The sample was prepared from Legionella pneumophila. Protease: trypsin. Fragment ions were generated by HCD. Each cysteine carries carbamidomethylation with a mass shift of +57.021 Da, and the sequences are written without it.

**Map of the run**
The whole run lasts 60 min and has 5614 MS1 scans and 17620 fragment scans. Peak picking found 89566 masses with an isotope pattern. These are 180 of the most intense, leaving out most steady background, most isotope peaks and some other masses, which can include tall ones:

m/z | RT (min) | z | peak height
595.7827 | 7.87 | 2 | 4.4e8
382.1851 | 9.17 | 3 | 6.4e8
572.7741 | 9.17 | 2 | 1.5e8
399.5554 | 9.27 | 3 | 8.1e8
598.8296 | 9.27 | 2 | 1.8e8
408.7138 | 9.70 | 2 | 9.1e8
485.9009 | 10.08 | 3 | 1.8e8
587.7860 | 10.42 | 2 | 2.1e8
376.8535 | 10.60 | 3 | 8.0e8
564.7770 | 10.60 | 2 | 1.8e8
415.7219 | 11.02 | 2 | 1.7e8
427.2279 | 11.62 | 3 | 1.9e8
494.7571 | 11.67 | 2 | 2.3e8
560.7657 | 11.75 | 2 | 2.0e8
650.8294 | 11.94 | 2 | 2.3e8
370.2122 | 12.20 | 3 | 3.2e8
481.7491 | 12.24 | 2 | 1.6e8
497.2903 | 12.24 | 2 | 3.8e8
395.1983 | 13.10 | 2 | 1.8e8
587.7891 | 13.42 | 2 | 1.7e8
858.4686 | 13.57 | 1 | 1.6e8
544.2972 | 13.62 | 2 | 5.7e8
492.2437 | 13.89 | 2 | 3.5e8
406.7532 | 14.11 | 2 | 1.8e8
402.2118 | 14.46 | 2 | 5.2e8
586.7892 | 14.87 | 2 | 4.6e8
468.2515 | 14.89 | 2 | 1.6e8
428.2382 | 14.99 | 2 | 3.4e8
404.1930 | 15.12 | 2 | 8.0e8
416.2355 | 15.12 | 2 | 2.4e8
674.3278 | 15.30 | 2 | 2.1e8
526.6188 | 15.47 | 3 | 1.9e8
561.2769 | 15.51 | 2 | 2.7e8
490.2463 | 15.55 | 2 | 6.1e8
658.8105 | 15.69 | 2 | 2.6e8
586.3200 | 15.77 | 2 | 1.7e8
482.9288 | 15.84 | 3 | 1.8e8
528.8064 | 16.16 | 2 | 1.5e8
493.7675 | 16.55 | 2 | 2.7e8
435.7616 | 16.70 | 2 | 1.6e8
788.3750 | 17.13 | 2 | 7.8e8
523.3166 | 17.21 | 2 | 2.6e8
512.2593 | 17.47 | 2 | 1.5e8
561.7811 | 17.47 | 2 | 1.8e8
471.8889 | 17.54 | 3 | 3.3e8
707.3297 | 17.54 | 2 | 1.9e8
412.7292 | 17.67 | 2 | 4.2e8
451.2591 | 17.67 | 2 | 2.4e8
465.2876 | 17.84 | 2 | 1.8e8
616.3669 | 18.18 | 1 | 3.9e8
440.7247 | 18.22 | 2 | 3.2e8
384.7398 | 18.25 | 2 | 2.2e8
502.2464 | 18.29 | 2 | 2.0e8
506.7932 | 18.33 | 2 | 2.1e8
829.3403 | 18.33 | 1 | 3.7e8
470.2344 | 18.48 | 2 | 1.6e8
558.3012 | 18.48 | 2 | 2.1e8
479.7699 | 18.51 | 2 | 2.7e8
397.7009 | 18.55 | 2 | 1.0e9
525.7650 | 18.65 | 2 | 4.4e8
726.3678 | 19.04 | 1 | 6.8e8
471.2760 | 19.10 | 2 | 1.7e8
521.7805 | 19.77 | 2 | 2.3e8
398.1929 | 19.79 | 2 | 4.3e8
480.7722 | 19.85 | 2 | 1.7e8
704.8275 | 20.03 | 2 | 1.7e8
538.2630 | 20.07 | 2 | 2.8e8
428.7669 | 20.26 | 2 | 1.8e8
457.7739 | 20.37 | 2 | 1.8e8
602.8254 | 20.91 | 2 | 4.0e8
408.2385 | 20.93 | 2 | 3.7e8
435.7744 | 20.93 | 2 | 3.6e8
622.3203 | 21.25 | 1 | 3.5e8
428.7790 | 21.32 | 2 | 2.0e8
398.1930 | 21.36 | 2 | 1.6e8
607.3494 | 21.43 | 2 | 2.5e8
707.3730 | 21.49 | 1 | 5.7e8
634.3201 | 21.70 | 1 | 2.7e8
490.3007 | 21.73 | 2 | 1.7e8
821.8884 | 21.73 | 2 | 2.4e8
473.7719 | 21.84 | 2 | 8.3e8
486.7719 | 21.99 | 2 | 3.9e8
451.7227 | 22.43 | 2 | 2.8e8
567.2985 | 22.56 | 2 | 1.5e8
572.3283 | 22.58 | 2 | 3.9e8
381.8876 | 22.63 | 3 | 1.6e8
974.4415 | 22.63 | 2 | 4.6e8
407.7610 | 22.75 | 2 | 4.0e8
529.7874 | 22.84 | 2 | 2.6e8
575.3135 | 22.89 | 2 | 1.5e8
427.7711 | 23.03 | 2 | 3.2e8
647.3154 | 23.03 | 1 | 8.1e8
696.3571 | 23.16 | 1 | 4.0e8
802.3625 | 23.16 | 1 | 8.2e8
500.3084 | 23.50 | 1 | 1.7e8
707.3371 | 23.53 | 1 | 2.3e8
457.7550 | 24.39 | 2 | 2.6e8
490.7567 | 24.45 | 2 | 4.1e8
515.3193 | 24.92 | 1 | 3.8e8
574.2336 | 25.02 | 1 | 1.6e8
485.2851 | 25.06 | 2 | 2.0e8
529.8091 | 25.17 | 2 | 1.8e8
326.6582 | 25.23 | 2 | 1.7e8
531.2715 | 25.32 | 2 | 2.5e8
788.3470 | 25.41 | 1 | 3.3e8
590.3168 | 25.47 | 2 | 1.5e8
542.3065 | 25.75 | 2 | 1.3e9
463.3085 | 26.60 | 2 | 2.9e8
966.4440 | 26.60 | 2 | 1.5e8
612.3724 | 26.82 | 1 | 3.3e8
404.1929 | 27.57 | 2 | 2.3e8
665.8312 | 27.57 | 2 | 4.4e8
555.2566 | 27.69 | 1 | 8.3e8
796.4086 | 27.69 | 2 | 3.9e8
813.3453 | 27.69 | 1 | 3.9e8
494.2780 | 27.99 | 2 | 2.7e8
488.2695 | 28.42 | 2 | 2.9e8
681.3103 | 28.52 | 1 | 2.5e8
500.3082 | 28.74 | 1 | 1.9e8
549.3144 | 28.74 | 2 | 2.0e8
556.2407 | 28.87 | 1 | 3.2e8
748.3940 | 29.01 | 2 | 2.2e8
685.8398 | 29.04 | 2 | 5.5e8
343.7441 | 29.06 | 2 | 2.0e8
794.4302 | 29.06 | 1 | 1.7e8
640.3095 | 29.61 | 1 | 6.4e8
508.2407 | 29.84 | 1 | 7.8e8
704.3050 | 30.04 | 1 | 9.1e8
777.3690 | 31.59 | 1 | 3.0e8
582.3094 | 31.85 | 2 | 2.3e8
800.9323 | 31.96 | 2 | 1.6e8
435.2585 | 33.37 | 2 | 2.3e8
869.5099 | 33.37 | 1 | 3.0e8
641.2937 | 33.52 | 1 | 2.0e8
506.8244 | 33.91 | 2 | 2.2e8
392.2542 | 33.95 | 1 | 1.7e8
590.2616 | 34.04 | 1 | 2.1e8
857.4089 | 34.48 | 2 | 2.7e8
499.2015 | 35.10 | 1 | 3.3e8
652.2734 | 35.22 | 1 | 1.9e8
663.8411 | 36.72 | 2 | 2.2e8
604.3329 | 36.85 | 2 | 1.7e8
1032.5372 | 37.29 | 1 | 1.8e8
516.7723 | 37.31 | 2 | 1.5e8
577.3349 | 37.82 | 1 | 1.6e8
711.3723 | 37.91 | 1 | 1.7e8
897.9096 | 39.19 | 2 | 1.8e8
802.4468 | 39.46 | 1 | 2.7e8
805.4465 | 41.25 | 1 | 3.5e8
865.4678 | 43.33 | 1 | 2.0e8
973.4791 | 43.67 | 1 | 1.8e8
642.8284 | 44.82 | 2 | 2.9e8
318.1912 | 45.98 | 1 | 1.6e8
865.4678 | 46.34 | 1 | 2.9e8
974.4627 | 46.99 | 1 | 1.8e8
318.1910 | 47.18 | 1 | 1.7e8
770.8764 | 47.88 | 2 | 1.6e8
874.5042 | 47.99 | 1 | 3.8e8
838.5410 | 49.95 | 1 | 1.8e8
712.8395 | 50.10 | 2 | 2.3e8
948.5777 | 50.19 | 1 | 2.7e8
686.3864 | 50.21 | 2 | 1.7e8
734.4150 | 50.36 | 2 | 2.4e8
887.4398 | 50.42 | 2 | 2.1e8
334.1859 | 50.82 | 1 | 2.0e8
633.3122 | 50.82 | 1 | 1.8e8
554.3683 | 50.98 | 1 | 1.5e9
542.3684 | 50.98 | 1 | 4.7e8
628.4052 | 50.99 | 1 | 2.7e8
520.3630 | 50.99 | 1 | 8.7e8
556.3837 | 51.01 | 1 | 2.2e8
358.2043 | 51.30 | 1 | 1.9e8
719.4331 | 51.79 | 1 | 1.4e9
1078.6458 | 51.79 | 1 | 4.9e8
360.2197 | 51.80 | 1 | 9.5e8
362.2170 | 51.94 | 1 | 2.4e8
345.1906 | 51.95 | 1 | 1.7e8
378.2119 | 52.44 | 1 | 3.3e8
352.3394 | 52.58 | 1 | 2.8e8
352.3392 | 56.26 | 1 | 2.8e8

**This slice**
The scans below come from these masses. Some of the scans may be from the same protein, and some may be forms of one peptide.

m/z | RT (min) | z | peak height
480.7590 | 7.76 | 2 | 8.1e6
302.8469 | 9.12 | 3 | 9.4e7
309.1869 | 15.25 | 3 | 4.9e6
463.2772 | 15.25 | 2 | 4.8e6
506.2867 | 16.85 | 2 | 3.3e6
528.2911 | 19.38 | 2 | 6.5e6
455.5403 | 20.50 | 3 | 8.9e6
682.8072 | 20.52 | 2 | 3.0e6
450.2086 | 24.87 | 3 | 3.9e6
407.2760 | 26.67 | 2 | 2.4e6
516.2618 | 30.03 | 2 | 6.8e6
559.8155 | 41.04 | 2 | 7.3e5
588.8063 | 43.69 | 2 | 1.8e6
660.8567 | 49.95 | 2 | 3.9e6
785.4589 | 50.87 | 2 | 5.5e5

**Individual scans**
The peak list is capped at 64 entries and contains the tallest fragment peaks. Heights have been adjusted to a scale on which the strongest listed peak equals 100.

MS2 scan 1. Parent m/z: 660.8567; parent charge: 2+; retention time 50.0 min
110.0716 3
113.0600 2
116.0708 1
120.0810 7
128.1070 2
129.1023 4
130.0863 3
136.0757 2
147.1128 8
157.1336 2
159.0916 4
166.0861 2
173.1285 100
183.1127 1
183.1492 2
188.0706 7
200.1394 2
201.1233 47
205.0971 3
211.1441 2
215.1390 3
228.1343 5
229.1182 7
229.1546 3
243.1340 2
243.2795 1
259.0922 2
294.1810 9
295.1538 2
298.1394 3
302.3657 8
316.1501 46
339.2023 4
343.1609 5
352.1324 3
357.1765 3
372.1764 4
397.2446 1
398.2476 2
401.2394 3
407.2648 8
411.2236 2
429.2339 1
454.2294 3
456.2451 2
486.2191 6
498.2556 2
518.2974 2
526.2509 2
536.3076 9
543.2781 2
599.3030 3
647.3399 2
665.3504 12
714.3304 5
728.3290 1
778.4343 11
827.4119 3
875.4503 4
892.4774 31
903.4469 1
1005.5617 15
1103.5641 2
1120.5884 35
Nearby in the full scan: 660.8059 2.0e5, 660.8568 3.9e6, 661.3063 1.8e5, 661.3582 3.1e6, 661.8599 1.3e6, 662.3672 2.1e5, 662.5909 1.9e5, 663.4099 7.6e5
Assignment: SLDINLEELFK
P(correct): 0.99
Other candidates: none close
Ions assigned: 120.08 imm. F, 129.10 y1-H2O, 130.09 y1-NH3, 147.11 y1, 173.13 a2, 183.11 b2-H2O, 200.14 internal IN-CO, 201.12 b2, 215.14 internal LE-CO, 228.13 internal IN, 229.12 internal LD, 243.13 internal LE, 259.09 internal EE, 294.18 y2, 298.14 b3-H2O, 316.15 b3, 343.16 internal DIN, 357.18 internal NLE, 372.18 internal LEE, 401.24 a4, 407.26 y3, 411.22 b4-H2O, 429.23 b4, 456.25 internal LDIN, 486.22 internal NLEE, 518.30 y4-H2O, 526.25 b5-NH3, 536.31 y4, 543.28 b5, 647.34 y5-H2O, 665.35 y5, 778.43 y6, 875.45 y7-NH3, 892.48 y7, 1005.56 y8, 1103.56 y9-NH3, 1120.59 y9

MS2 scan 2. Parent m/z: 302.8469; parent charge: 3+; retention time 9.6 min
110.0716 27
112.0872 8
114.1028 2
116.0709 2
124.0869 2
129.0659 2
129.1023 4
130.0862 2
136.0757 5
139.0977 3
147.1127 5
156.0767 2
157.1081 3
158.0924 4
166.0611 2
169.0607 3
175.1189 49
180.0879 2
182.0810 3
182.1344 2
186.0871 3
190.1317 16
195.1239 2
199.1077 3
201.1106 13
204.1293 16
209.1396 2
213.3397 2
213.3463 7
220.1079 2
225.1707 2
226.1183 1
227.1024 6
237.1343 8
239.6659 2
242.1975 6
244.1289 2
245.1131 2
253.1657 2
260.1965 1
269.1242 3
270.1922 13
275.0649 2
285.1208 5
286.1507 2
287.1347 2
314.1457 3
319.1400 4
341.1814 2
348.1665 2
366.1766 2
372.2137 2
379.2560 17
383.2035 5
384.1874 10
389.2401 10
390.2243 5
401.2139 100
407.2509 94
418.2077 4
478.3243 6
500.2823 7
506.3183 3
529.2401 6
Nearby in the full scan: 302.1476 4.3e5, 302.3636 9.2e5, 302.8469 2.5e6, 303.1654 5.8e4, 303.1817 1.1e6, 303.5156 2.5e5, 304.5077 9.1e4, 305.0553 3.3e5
Assignment: none found

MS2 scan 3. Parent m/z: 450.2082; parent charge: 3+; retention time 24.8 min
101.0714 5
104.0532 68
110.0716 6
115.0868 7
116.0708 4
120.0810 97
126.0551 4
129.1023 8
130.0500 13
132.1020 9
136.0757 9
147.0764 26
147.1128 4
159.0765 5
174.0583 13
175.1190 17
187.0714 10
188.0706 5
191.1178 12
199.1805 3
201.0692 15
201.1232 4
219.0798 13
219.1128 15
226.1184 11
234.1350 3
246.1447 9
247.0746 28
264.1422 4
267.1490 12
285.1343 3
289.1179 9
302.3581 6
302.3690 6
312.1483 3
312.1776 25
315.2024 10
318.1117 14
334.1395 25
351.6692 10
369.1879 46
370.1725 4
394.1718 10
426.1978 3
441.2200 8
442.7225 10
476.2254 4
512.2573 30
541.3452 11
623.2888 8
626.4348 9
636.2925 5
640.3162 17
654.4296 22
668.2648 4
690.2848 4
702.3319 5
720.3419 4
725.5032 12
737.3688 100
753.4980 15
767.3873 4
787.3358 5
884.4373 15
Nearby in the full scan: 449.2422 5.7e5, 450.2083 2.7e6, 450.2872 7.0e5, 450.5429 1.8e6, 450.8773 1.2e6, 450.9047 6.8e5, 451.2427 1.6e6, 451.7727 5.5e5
Assignment: MDAFFPQAEHR
P(correct): 0.99
Other candidates: none close
Ions assigned: 101.07 imm. Q, 104.05 imm. M, 110.07 imm. H, 120.08 imm. F, 159.08 internal DA-CO, 175.12 y1, 187.07 internal DA, 191.12 internal AF-CO, 219.08 a2, 219.11 internal AF, 226.12 internal PQ, 247.07 b2, 312.15 y5-NH3++, 312.18 y2, 318.11 b3, 334.14 internal DAF, 369.19 y6++, 426.20 internal PQAE, 441.22 y3, 442.72 y7++, 512.26 y4, 623.29 y5-NH3, 640.32 y5, 720.34 y6-NH3, 737.37 y6, 884.44 y7

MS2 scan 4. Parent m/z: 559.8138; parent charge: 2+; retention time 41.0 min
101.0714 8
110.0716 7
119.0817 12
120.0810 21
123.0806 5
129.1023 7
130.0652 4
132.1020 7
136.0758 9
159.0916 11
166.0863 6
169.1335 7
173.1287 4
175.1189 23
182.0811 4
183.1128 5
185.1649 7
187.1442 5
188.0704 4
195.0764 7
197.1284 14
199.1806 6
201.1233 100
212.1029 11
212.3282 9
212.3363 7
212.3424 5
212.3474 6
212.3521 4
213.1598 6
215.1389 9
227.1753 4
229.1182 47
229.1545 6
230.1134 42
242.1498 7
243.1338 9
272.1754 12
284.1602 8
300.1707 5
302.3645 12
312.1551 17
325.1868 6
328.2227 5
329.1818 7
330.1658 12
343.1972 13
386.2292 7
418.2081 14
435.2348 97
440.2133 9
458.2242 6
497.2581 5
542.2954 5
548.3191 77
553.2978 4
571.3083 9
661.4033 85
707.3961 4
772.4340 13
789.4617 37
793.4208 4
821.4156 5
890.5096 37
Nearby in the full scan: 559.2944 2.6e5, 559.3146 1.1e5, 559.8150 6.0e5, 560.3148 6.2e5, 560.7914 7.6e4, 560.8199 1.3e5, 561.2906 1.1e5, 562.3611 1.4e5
Assignment: DLTQLLPYR
P(correct): 0.99
Other candidates: none close
Ions assigned: 101.07 imm. Q, 136.08 imm. Y, 175.12 y1, 187.14 internal LT-CO, 197.13 internal LT-H2O, 199.18 internal LL-CO, 201.12 a2, 212.10 internal TQ-H2O, 215.14 internal LT, 227.18 internal LL, 229.12 b2, 230.11 internal TQ, 242.15 internal QL, 312.16 b3-H2O, 325.19 internal LTQ-H2O, 330.17 b3, 343.20 internal LTQ, 418.21 y3-NH3, 435.23 y3, 440.21 b4-H2O, 458.22 b4, 548.32 y4, 553.30 b5-H2O, 571.31 b5, 661.40 y5, 772.43 y6-NH3, 789.46 y6, 890.51 y7

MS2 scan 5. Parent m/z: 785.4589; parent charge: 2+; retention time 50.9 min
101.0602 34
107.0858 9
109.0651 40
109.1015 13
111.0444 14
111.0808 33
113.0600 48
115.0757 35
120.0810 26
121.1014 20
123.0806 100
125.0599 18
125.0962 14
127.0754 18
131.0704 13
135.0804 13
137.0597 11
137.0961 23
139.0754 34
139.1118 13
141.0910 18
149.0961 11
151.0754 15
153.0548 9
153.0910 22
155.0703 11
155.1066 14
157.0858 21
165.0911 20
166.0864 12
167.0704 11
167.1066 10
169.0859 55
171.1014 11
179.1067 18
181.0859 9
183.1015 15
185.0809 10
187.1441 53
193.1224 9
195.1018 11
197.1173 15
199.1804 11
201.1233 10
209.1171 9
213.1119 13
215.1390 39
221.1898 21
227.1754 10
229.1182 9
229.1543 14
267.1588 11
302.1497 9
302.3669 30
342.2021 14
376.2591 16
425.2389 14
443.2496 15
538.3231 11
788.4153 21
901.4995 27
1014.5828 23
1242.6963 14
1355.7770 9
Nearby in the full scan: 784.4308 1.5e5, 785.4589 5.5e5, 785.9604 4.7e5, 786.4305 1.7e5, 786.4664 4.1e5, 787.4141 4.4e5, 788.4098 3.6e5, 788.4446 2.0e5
Assignment: TIIDLLIDLANEVK
P(correct): 0.90
Other candidates: none close
Ions assigned: 187.14 a2, 215.14 b2, 229.15 y2-NH3, 425.24 b4-H2O, 443.25 b4, 538.32 b5-H2O, 788.42 y7, 901.50 y8, 1014.58 y9, 1242.70 y11, 1355.78 y12

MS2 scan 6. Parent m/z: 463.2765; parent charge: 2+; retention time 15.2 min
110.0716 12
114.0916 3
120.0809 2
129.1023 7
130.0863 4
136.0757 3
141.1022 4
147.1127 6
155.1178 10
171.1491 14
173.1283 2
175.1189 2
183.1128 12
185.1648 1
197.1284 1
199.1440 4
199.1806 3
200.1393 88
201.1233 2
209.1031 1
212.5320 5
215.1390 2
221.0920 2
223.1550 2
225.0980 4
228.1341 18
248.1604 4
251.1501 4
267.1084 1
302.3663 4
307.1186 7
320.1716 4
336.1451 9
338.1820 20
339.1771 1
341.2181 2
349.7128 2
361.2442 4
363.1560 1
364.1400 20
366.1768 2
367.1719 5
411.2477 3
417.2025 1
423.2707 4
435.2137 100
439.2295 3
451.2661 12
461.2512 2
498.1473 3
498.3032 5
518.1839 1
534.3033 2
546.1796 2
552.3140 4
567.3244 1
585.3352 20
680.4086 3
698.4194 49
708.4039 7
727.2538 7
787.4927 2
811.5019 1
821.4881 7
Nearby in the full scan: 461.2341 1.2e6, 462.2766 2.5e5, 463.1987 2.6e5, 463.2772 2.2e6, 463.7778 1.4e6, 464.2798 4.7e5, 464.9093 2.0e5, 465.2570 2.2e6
Assignment: NIISHITK
P(correct): 0.99
Other candidates: none close
Ions assigned: 110.07 imm. H, 129.10 y1-H2O, 130.09 y1-NH3, 147.11 y1, 173.13 internal IS-CO, 183.11 internal IS-H2O, 197.13 internal IT-H2O, 200.14 a2, 201.12 internal IS, 215.14 internal IT, 223.16 internal HI-CO, 225.10 internal SH, 228.13 b2, 248.16 y2, 251.15 internal HI, 320.17 internal ISH-H2O, 338.18 internal ISH, 341.22 b3, 349.71 y6++, 361.24 y3, 439.23 internal SHIT, 451.27 internal IISH, 498.30 y4, 567.32 y5-H2O, 585.34 y5, 680.41 y6-H2O, 698.42 y6, 811.50 y7

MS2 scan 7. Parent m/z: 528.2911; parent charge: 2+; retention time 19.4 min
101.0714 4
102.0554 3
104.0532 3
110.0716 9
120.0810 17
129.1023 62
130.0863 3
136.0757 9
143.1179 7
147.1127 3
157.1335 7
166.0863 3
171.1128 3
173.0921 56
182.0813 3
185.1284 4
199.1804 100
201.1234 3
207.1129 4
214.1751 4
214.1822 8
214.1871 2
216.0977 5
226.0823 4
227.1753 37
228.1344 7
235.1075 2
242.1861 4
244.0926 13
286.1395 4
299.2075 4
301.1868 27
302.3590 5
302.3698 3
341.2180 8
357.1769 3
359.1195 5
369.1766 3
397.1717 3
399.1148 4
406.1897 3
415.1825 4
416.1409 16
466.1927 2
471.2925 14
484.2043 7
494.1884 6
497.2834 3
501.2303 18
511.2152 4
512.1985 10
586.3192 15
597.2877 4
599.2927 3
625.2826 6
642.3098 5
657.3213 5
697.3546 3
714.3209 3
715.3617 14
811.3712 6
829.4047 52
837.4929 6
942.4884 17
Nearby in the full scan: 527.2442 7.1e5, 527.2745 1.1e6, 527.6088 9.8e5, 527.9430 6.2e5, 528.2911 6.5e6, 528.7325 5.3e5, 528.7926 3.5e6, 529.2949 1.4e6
Assignment: ILNEDGLKPG
P(correct): 0.99
Other candidates: none close
Ions assigned: 102.06 imm. E, 143.12 internal GL-CO, 171.11 internal GL, 173.09 y2, 199.18 a2, 216.10 internal NE-CO, 226.08 internal NE-H2O, 227.18 b2, 228.13 internal LN, 242.19 internal LK, 244.09 internal NE, 286.14 internal DGL, 299.21 internal GLK, 301.19 y3, 341.22 b3, 357.18 internal LNE, 359.12 internal NED, 415.18 internal EDGL, 416.14 internal NEDG, 471.29 y5, 586.32 y6, 625.28 b6-NH3, 642.31 b6, 697.35 y7-H2O, 715.36 y7, 829.40 y8, 942.49 y9

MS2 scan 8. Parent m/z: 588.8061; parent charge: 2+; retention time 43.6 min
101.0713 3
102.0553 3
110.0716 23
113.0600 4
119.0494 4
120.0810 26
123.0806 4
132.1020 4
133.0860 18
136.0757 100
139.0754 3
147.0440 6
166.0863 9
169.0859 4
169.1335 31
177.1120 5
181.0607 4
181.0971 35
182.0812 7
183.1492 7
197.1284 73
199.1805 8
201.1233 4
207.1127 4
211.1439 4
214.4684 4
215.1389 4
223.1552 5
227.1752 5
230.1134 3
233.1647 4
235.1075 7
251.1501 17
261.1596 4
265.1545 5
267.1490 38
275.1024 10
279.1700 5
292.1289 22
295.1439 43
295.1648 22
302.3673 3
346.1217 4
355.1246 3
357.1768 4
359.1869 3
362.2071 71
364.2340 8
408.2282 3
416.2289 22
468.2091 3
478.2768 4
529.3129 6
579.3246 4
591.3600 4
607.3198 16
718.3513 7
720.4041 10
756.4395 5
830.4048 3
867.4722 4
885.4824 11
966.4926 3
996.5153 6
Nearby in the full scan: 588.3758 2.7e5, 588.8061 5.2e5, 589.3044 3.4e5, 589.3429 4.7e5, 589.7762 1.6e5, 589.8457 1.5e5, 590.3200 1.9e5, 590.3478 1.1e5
Assignment: YQENLLHIF
P(correct): 0.99
Other candidates: none close
Ions assigned: 101.07 imm. Q, 102.06 imm. E, 110.07 imm. H, 120.08 imm. F, 136.08 imm. Y, 166.09 y1, 261.16 y2-H2O, 275.10 b2-NH3, 279.17 y2, 292.13 b2, 357.18 internal ENL, 364.23 internal LLH, 416.23 y3, 478.28 internal NLLH, 529.31 y4, 756.44 y6, 867.47 y7-H2O, 885.48 y7, 996.52 y8-NH3

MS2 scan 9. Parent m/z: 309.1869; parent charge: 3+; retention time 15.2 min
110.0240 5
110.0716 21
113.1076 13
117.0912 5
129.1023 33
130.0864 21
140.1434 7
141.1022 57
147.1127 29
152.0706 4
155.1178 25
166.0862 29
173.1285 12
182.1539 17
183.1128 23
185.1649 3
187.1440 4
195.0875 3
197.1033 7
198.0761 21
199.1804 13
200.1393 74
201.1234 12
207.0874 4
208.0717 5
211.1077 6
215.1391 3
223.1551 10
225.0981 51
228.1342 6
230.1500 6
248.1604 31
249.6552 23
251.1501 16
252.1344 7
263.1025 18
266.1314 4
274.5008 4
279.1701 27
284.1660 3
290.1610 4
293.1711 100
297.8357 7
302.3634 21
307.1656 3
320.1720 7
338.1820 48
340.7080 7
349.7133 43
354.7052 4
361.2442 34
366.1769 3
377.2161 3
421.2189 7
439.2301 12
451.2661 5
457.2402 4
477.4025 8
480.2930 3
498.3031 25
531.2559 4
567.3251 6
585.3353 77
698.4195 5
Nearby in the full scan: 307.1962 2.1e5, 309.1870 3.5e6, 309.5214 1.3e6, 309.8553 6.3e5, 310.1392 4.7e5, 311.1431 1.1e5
Same neutral mass as scan 6, at another charge and at about the same time. Shared peaks include scan 6's b2, y1, y2, y3, y4, y5, y6 and y6++.
Assignment: NIISHITK
P(correct): 0.99
Other candidates: none close
Ions assigned: 110.07 imm. H, 129.10 y1-H2O, 130.09 y1-NH3, 147.11 y1, 173.13 internal IS-CO, 183.11 internal IS-H2O, 187.14 internal IT-CO, 197.10 internal SH-CO, 200.14 a2, 201.12 internal IS, 207.09 internal SH-H2O, 211.11 b2-NH3, 215.14 internal IT, 223.16 internal HI-CO, 225.10 internal SH, 228.13 b2, 230.15 y2-H2O, 248.16 y2, 249.66 y4++, 251.15 internal HI, 284.17 y5-H2O++, 293.17 y5++, 320.17 internal ISH-H2O, 338.18 internal ISH, 340.71 y6-H2O++, 349.71 y6++, 361.24 y3, 439.23 internal SHIT, 451.27 internal IISH, 480.29 y4-H2O, 498.30 y4, 567.33 y5-H2O, 585.34 y5, 698.42 y6

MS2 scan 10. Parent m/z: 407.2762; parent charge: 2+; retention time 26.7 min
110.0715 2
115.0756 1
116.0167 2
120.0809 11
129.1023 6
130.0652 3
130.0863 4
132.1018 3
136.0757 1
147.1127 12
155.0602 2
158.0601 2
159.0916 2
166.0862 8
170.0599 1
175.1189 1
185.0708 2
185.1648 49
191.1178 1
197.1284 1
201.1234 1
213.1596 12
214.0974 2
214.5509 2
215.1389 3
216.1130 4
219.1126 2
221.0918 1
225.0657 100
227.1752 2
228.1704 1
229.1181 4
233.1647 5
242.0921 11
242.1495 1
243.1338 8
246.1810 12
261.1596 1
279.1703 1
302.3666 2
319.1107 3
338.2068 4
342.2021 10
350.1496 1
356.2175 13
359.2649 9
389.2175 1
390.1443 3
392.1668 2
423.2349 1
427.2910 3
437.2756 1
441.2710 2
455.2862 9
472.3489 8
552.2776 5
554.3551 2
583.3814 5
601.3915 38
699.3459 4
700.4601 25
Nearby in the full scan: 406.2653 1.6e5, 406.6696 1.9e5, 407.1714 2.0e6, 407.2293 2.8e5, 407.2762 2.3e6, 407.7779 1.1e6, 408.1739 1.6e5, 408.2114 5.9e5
Assignment: IVEILVK
P(correct): 0.99
Other candidates: none close
Ions assigned: 129.10 y1-H2O, 130.09 y1-NH3, 147.11 y1, 185.16 a2, 201.12 internal VE-CO, 213.16 b2, 215.14 internal EI-CO, 227.18 internal IL, 228.17 y2-H2O, 229.12 internal VE, 243.13 internal EI, 246.18 y2, 338.21 internal EIL-H2O, 342.20 b3, 356.22 internal EIL, 359.26 y3, 427.29 a4, 437.28 b4-H2O, 455.29 b4, 472.35 y4, 583.38 y5-H2O, 601.39 y5, 700.46 y6

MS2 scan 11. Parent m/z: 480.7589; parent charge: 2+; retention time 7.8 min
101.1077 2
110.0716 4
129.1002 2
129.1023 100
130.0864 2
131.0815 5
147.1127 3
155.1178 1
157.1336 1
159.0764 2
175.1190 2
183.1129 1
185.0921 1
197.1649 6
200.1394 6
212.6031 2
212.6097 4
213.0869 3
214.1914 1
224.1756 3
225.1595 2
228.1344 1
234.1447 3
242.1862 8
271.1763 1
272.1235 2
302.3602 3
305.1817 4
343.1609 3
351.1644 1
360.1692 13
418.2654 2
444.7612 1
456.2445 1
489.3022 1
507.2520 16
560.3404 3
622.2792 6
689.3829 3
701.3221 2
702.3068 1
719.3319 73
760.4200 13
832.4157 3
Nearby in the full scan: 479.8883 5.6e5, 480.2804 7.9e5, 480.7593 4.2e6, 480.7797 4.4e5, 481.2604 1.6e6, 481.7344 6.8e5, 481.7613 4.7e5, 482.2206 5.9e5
Assignment: KIPDSSASR
P(correct): 0.50
Other candidates: KLPDSSASR (0.50)
Ions assigned for the leading candidate: 101.11 a1, 131.08 internal SA-CO, 159.08 internal SA, 175.12 y1, 185.09 internal PD-CO, 213.09 internal PD, 214.19 a2, 224.18 b2-H2O, 225.16 b2-NH3, 242.19 b2, 351.16 y7-H2O++, 360.17 y7++, 507.25 y5, 622.28 y6, 701.32 y7-H2O, 702.31 y7-NH3, 719.33 y7, 832.42 y8

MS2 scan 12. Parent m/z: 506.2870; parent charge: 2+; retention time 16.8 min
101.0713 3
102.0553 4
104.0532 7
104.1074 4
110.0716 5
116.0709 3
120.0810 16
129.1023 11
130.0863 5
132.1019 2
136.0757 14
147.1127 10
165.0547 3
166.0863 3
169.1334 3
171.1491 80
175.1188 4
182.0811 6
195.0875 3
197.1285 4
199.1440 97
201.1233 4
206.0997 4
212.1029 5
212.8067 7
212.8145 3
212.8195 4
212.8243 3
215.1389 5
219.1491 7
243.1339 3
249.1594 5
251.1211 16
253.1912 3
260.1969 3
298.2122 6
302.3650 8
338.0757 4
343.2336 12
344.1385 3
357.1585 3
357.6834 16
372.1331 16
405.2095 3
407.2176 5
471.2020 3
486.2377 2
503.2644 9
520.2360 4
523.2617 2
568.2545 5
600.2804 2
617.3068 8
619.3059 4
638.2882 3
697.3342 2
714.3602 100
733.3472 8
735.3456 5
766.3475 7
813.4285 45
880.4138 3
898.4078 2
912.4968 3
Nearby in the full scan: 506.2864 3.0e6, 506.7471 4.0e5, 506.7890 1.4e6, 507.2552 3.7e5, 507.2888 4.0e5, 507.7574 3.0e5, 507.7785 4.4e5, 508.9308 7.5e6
Assignment: VVVPNCPVK
P(correct): 0.99
Other candidates: none close
Ions assigned: 129.10 y1-H2O, 130.09 y1-NH3, 147.11 y1, 169.13 internal VP-CO, 171.15 a2, 197.13 internal VP, 199.14 b2, 212.10 internal PN, 298.21 b3, 343.23 y3, 357.16 internal CPV, 357.68 y6++, 372.13 internal PNC, 407.22 y7++, 471.20 internal VPNC, 486.24 y4-NH3, 503.26 y4, 568.25 internal PNCPV, 600.28 y5-NH3, 617.31 y5, 697.33 y6-NH3, 714.36 y6, 813.43 y7, 912.50 y8

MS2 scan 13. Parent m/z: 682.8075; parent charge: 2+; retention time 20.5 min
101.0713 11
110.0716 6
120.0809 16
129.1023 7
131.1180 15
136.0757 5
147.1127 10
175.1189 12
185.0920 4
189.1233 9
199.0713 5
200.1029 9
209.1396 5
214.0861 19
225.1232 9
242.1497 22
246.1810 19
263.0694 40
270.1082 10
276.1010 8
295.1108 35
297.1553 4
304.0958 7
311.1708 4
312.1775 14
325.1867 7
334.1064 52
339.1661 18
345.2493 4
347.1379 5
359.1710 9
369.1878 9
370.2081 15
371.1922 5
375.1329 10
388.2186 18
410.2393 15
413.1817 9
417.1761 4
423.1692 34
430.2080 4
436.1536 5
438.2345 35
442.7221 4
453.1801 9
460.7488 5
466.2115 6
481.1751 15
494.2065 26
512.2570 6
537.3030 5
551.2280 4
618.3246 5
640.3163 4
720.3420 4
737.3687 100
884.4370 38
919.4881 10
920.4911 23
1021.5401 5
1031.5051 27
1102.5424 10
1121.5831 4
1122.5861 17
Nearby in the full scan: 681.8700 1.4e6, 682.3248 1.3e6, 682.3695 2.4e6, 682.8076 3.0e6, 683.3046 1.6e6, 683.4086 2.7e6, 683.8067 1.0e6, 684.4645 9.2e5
Relative to scan 3, this peptide measures about 16.00 Da heavier. Shared peaks include scan 3's y1, y2, y4, y5, y6, y6++, y7 and y7++. Shifted by that mass: that scan's b2 to 263.07, b3 to 334.11.
Assignment: M[Oxidation]DAFFPQAEHR
P(correct): 0.99
Other candidates: none close
Ions assigned: 101.07 imm. Q, 110.07 imm. H, 120.08 imm. F, 175.12 y1, 199.07 b2-CH4SO, 200.10 internal QA, 263.07 b2, 270.11 b3-CH4SO, 297.16 internal PQA, 312.18 y2, 334.11 b3, 369.19 y6++, 417.18 b4-CH4SO, 442.72 y7++, 453.18 a4, 481.18 b4, 512.26 y4, 640.32 y5, 720.34 y6-NH3, 737.37 y6, 884.44 y7, 1031.51 y8, 1102.54 y9

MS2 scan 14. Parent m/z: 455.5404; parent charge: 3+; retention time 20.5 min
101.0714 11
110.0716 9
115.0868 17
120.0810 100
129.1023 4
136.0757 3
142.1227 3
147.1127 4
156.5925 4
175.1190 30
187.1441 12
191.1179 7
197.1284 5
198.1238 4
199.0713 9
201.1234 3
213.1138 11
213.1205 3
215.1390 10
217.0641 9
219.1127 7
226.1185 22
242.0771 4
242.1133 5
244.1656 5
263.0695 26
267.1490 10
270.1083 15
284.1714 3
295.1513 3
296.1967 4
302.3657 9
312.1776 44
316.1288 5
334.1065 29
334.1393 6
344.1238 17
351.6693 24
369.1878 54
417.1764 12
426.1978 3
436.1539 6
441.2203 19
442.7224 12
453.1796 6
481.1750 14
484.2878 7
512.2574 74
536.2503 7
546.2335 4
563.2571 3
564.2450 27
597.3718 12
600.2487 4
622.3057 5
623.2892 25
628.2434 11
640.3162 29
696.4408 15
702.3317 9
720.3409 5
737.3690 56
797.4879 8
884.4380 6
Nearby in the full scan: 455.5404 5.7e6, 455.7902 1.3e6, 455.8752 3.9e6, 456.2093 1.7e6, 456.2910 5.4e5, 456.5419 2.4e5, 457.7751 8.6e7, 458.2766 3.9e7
Same neutral mass as scan 13, in a different charge state and at about the same time. Shared peaks include that scan's y1, y2, y4, y5, y6, y6++, y7 and y7++.
Assignment: M[Oxidation]DAFFPQAEHR
P(correct): 0.99
Other candidates: none close
Ions assigned: 101.07 imm. Q, 110.07 imm. H, 120.08 imm. F, 156.59 y2++, 175.12 y1, 191.12 internal AF-CO, 198.12 internal PQ-CO, 199.07 b2-CH4SO, 219.11 internal AF, 226.12 internal PQ, 263.07 b2, 270.11 b3-CH4SO, 295.15 y2-NH3, 312.18 y2, 334.11 b3, 334.14 internal DAF, 369.19 y6++, 417.18 b4-CH4SO, 426.20 internal PQAE, 441.22 y3, 442.72 y7++, 453.18 a4, 481.18 b4, 512.26 y4, 563.26 internal PQAEH, 564.25 b5-CH4SO, 600.25 a5, 622.31 y5-H2O, 623.29 y5-NH3, 628.24 b5, 640.32 y5, 720.34 y6-NH3, 737.37 y6, 884.44 y7

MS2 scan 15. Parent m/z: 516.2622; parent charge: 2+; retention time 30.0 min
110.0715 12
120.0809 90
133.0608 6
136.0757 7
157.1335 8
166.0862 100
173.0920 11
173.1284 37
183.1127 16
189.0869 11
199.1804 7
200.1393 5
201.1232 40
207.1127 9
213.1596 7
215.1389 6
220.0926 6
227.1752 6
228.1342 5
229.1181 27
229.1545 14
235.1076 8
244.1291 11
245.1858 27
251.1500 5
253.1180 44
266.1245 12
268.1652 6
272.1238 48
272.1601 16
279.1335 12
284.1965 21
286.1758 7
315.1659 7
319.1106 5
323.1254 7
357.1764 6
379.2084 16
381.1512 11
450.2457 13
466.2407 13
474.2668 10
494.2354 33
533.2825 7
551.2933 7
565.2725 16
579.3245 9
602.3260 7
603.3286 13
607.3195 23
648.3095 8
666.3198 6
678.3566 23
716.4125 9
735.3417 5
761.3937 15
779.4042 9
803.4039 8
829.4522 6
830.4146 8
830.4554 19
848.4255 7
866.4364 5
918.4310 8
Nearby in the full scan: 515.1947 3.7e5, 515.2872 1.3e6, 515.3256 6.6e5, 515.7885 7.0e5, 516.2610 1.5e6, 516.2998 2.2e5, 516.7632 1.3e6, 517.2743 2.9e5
Assignment: no reliable match

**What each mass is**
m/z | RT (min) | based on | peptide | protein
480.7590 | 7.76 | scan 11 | KIPDSSASR (I or L uncertain) | Autotransporter outer membrane beta-barrel domain-containing protein (A0AAN5PZF5)
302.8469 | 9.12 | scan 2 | unknown | -
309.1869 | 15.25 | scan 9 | NIISHITK | AI-2E family transporter (A0A2S8C9H3)
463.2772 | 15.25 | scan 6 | NIISHITK | AI-2E family transporter (A0A2S8C9H3)
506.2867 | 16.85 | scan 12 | VVVPNCPVK | lpg0643
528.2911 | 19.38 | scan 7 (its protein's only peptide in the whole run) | ILNEDGLKPG | Uncharacterized protein (A0A130QZ16) (rests on one peptide)
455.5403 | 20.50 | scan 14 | M[Oxidation]DAFFPQAEHR | AI-2E family transporter (A0A2S8C9H3)
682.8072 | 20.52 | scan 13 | M[Oxidation]DAFFPQAEHR | AI-2E family transporter (A0A2S8C9H3)
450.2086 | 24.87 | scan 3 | MDAFFPQAEHR | AI-2E family transporter (A0A2S8C9H3)
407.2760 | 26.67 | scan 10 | IVEILVK | Biotin carboxyl carrier protein of acetyl-CoA carboxylase (A0AAN5PHR1)
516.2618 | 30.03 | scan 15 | unknown | -
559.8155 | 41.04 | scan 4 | DLTQLLPYR | lpg0643
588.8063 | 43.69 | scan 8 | YQENLLHIF | AI-2E family transporter (A0A2S8C9H3)
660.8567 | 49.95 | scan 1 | SLDINLEELFK | lpg0643
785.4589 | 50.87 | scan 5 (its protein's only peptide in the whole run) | TIIDLLIDLANEVK | pgi (rests on one peptide)

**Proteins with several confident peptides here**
- Scans 1, 4 and 12: 3 peptides of UPF0761 membrane protein lpg0643 (lpg0643, Q5ZXT8). These scans cover residues 195-203, 355-363 and 395-405 of its 412 residues.
- Scans 3, 6, 8, 9, 13 and 14: 3 peptides of AI-2E family transporter (JBJ86_09665, A0A2S8C9H3). These scans cover residues 122-130, 193-203 and 208-215 of its 378 residues.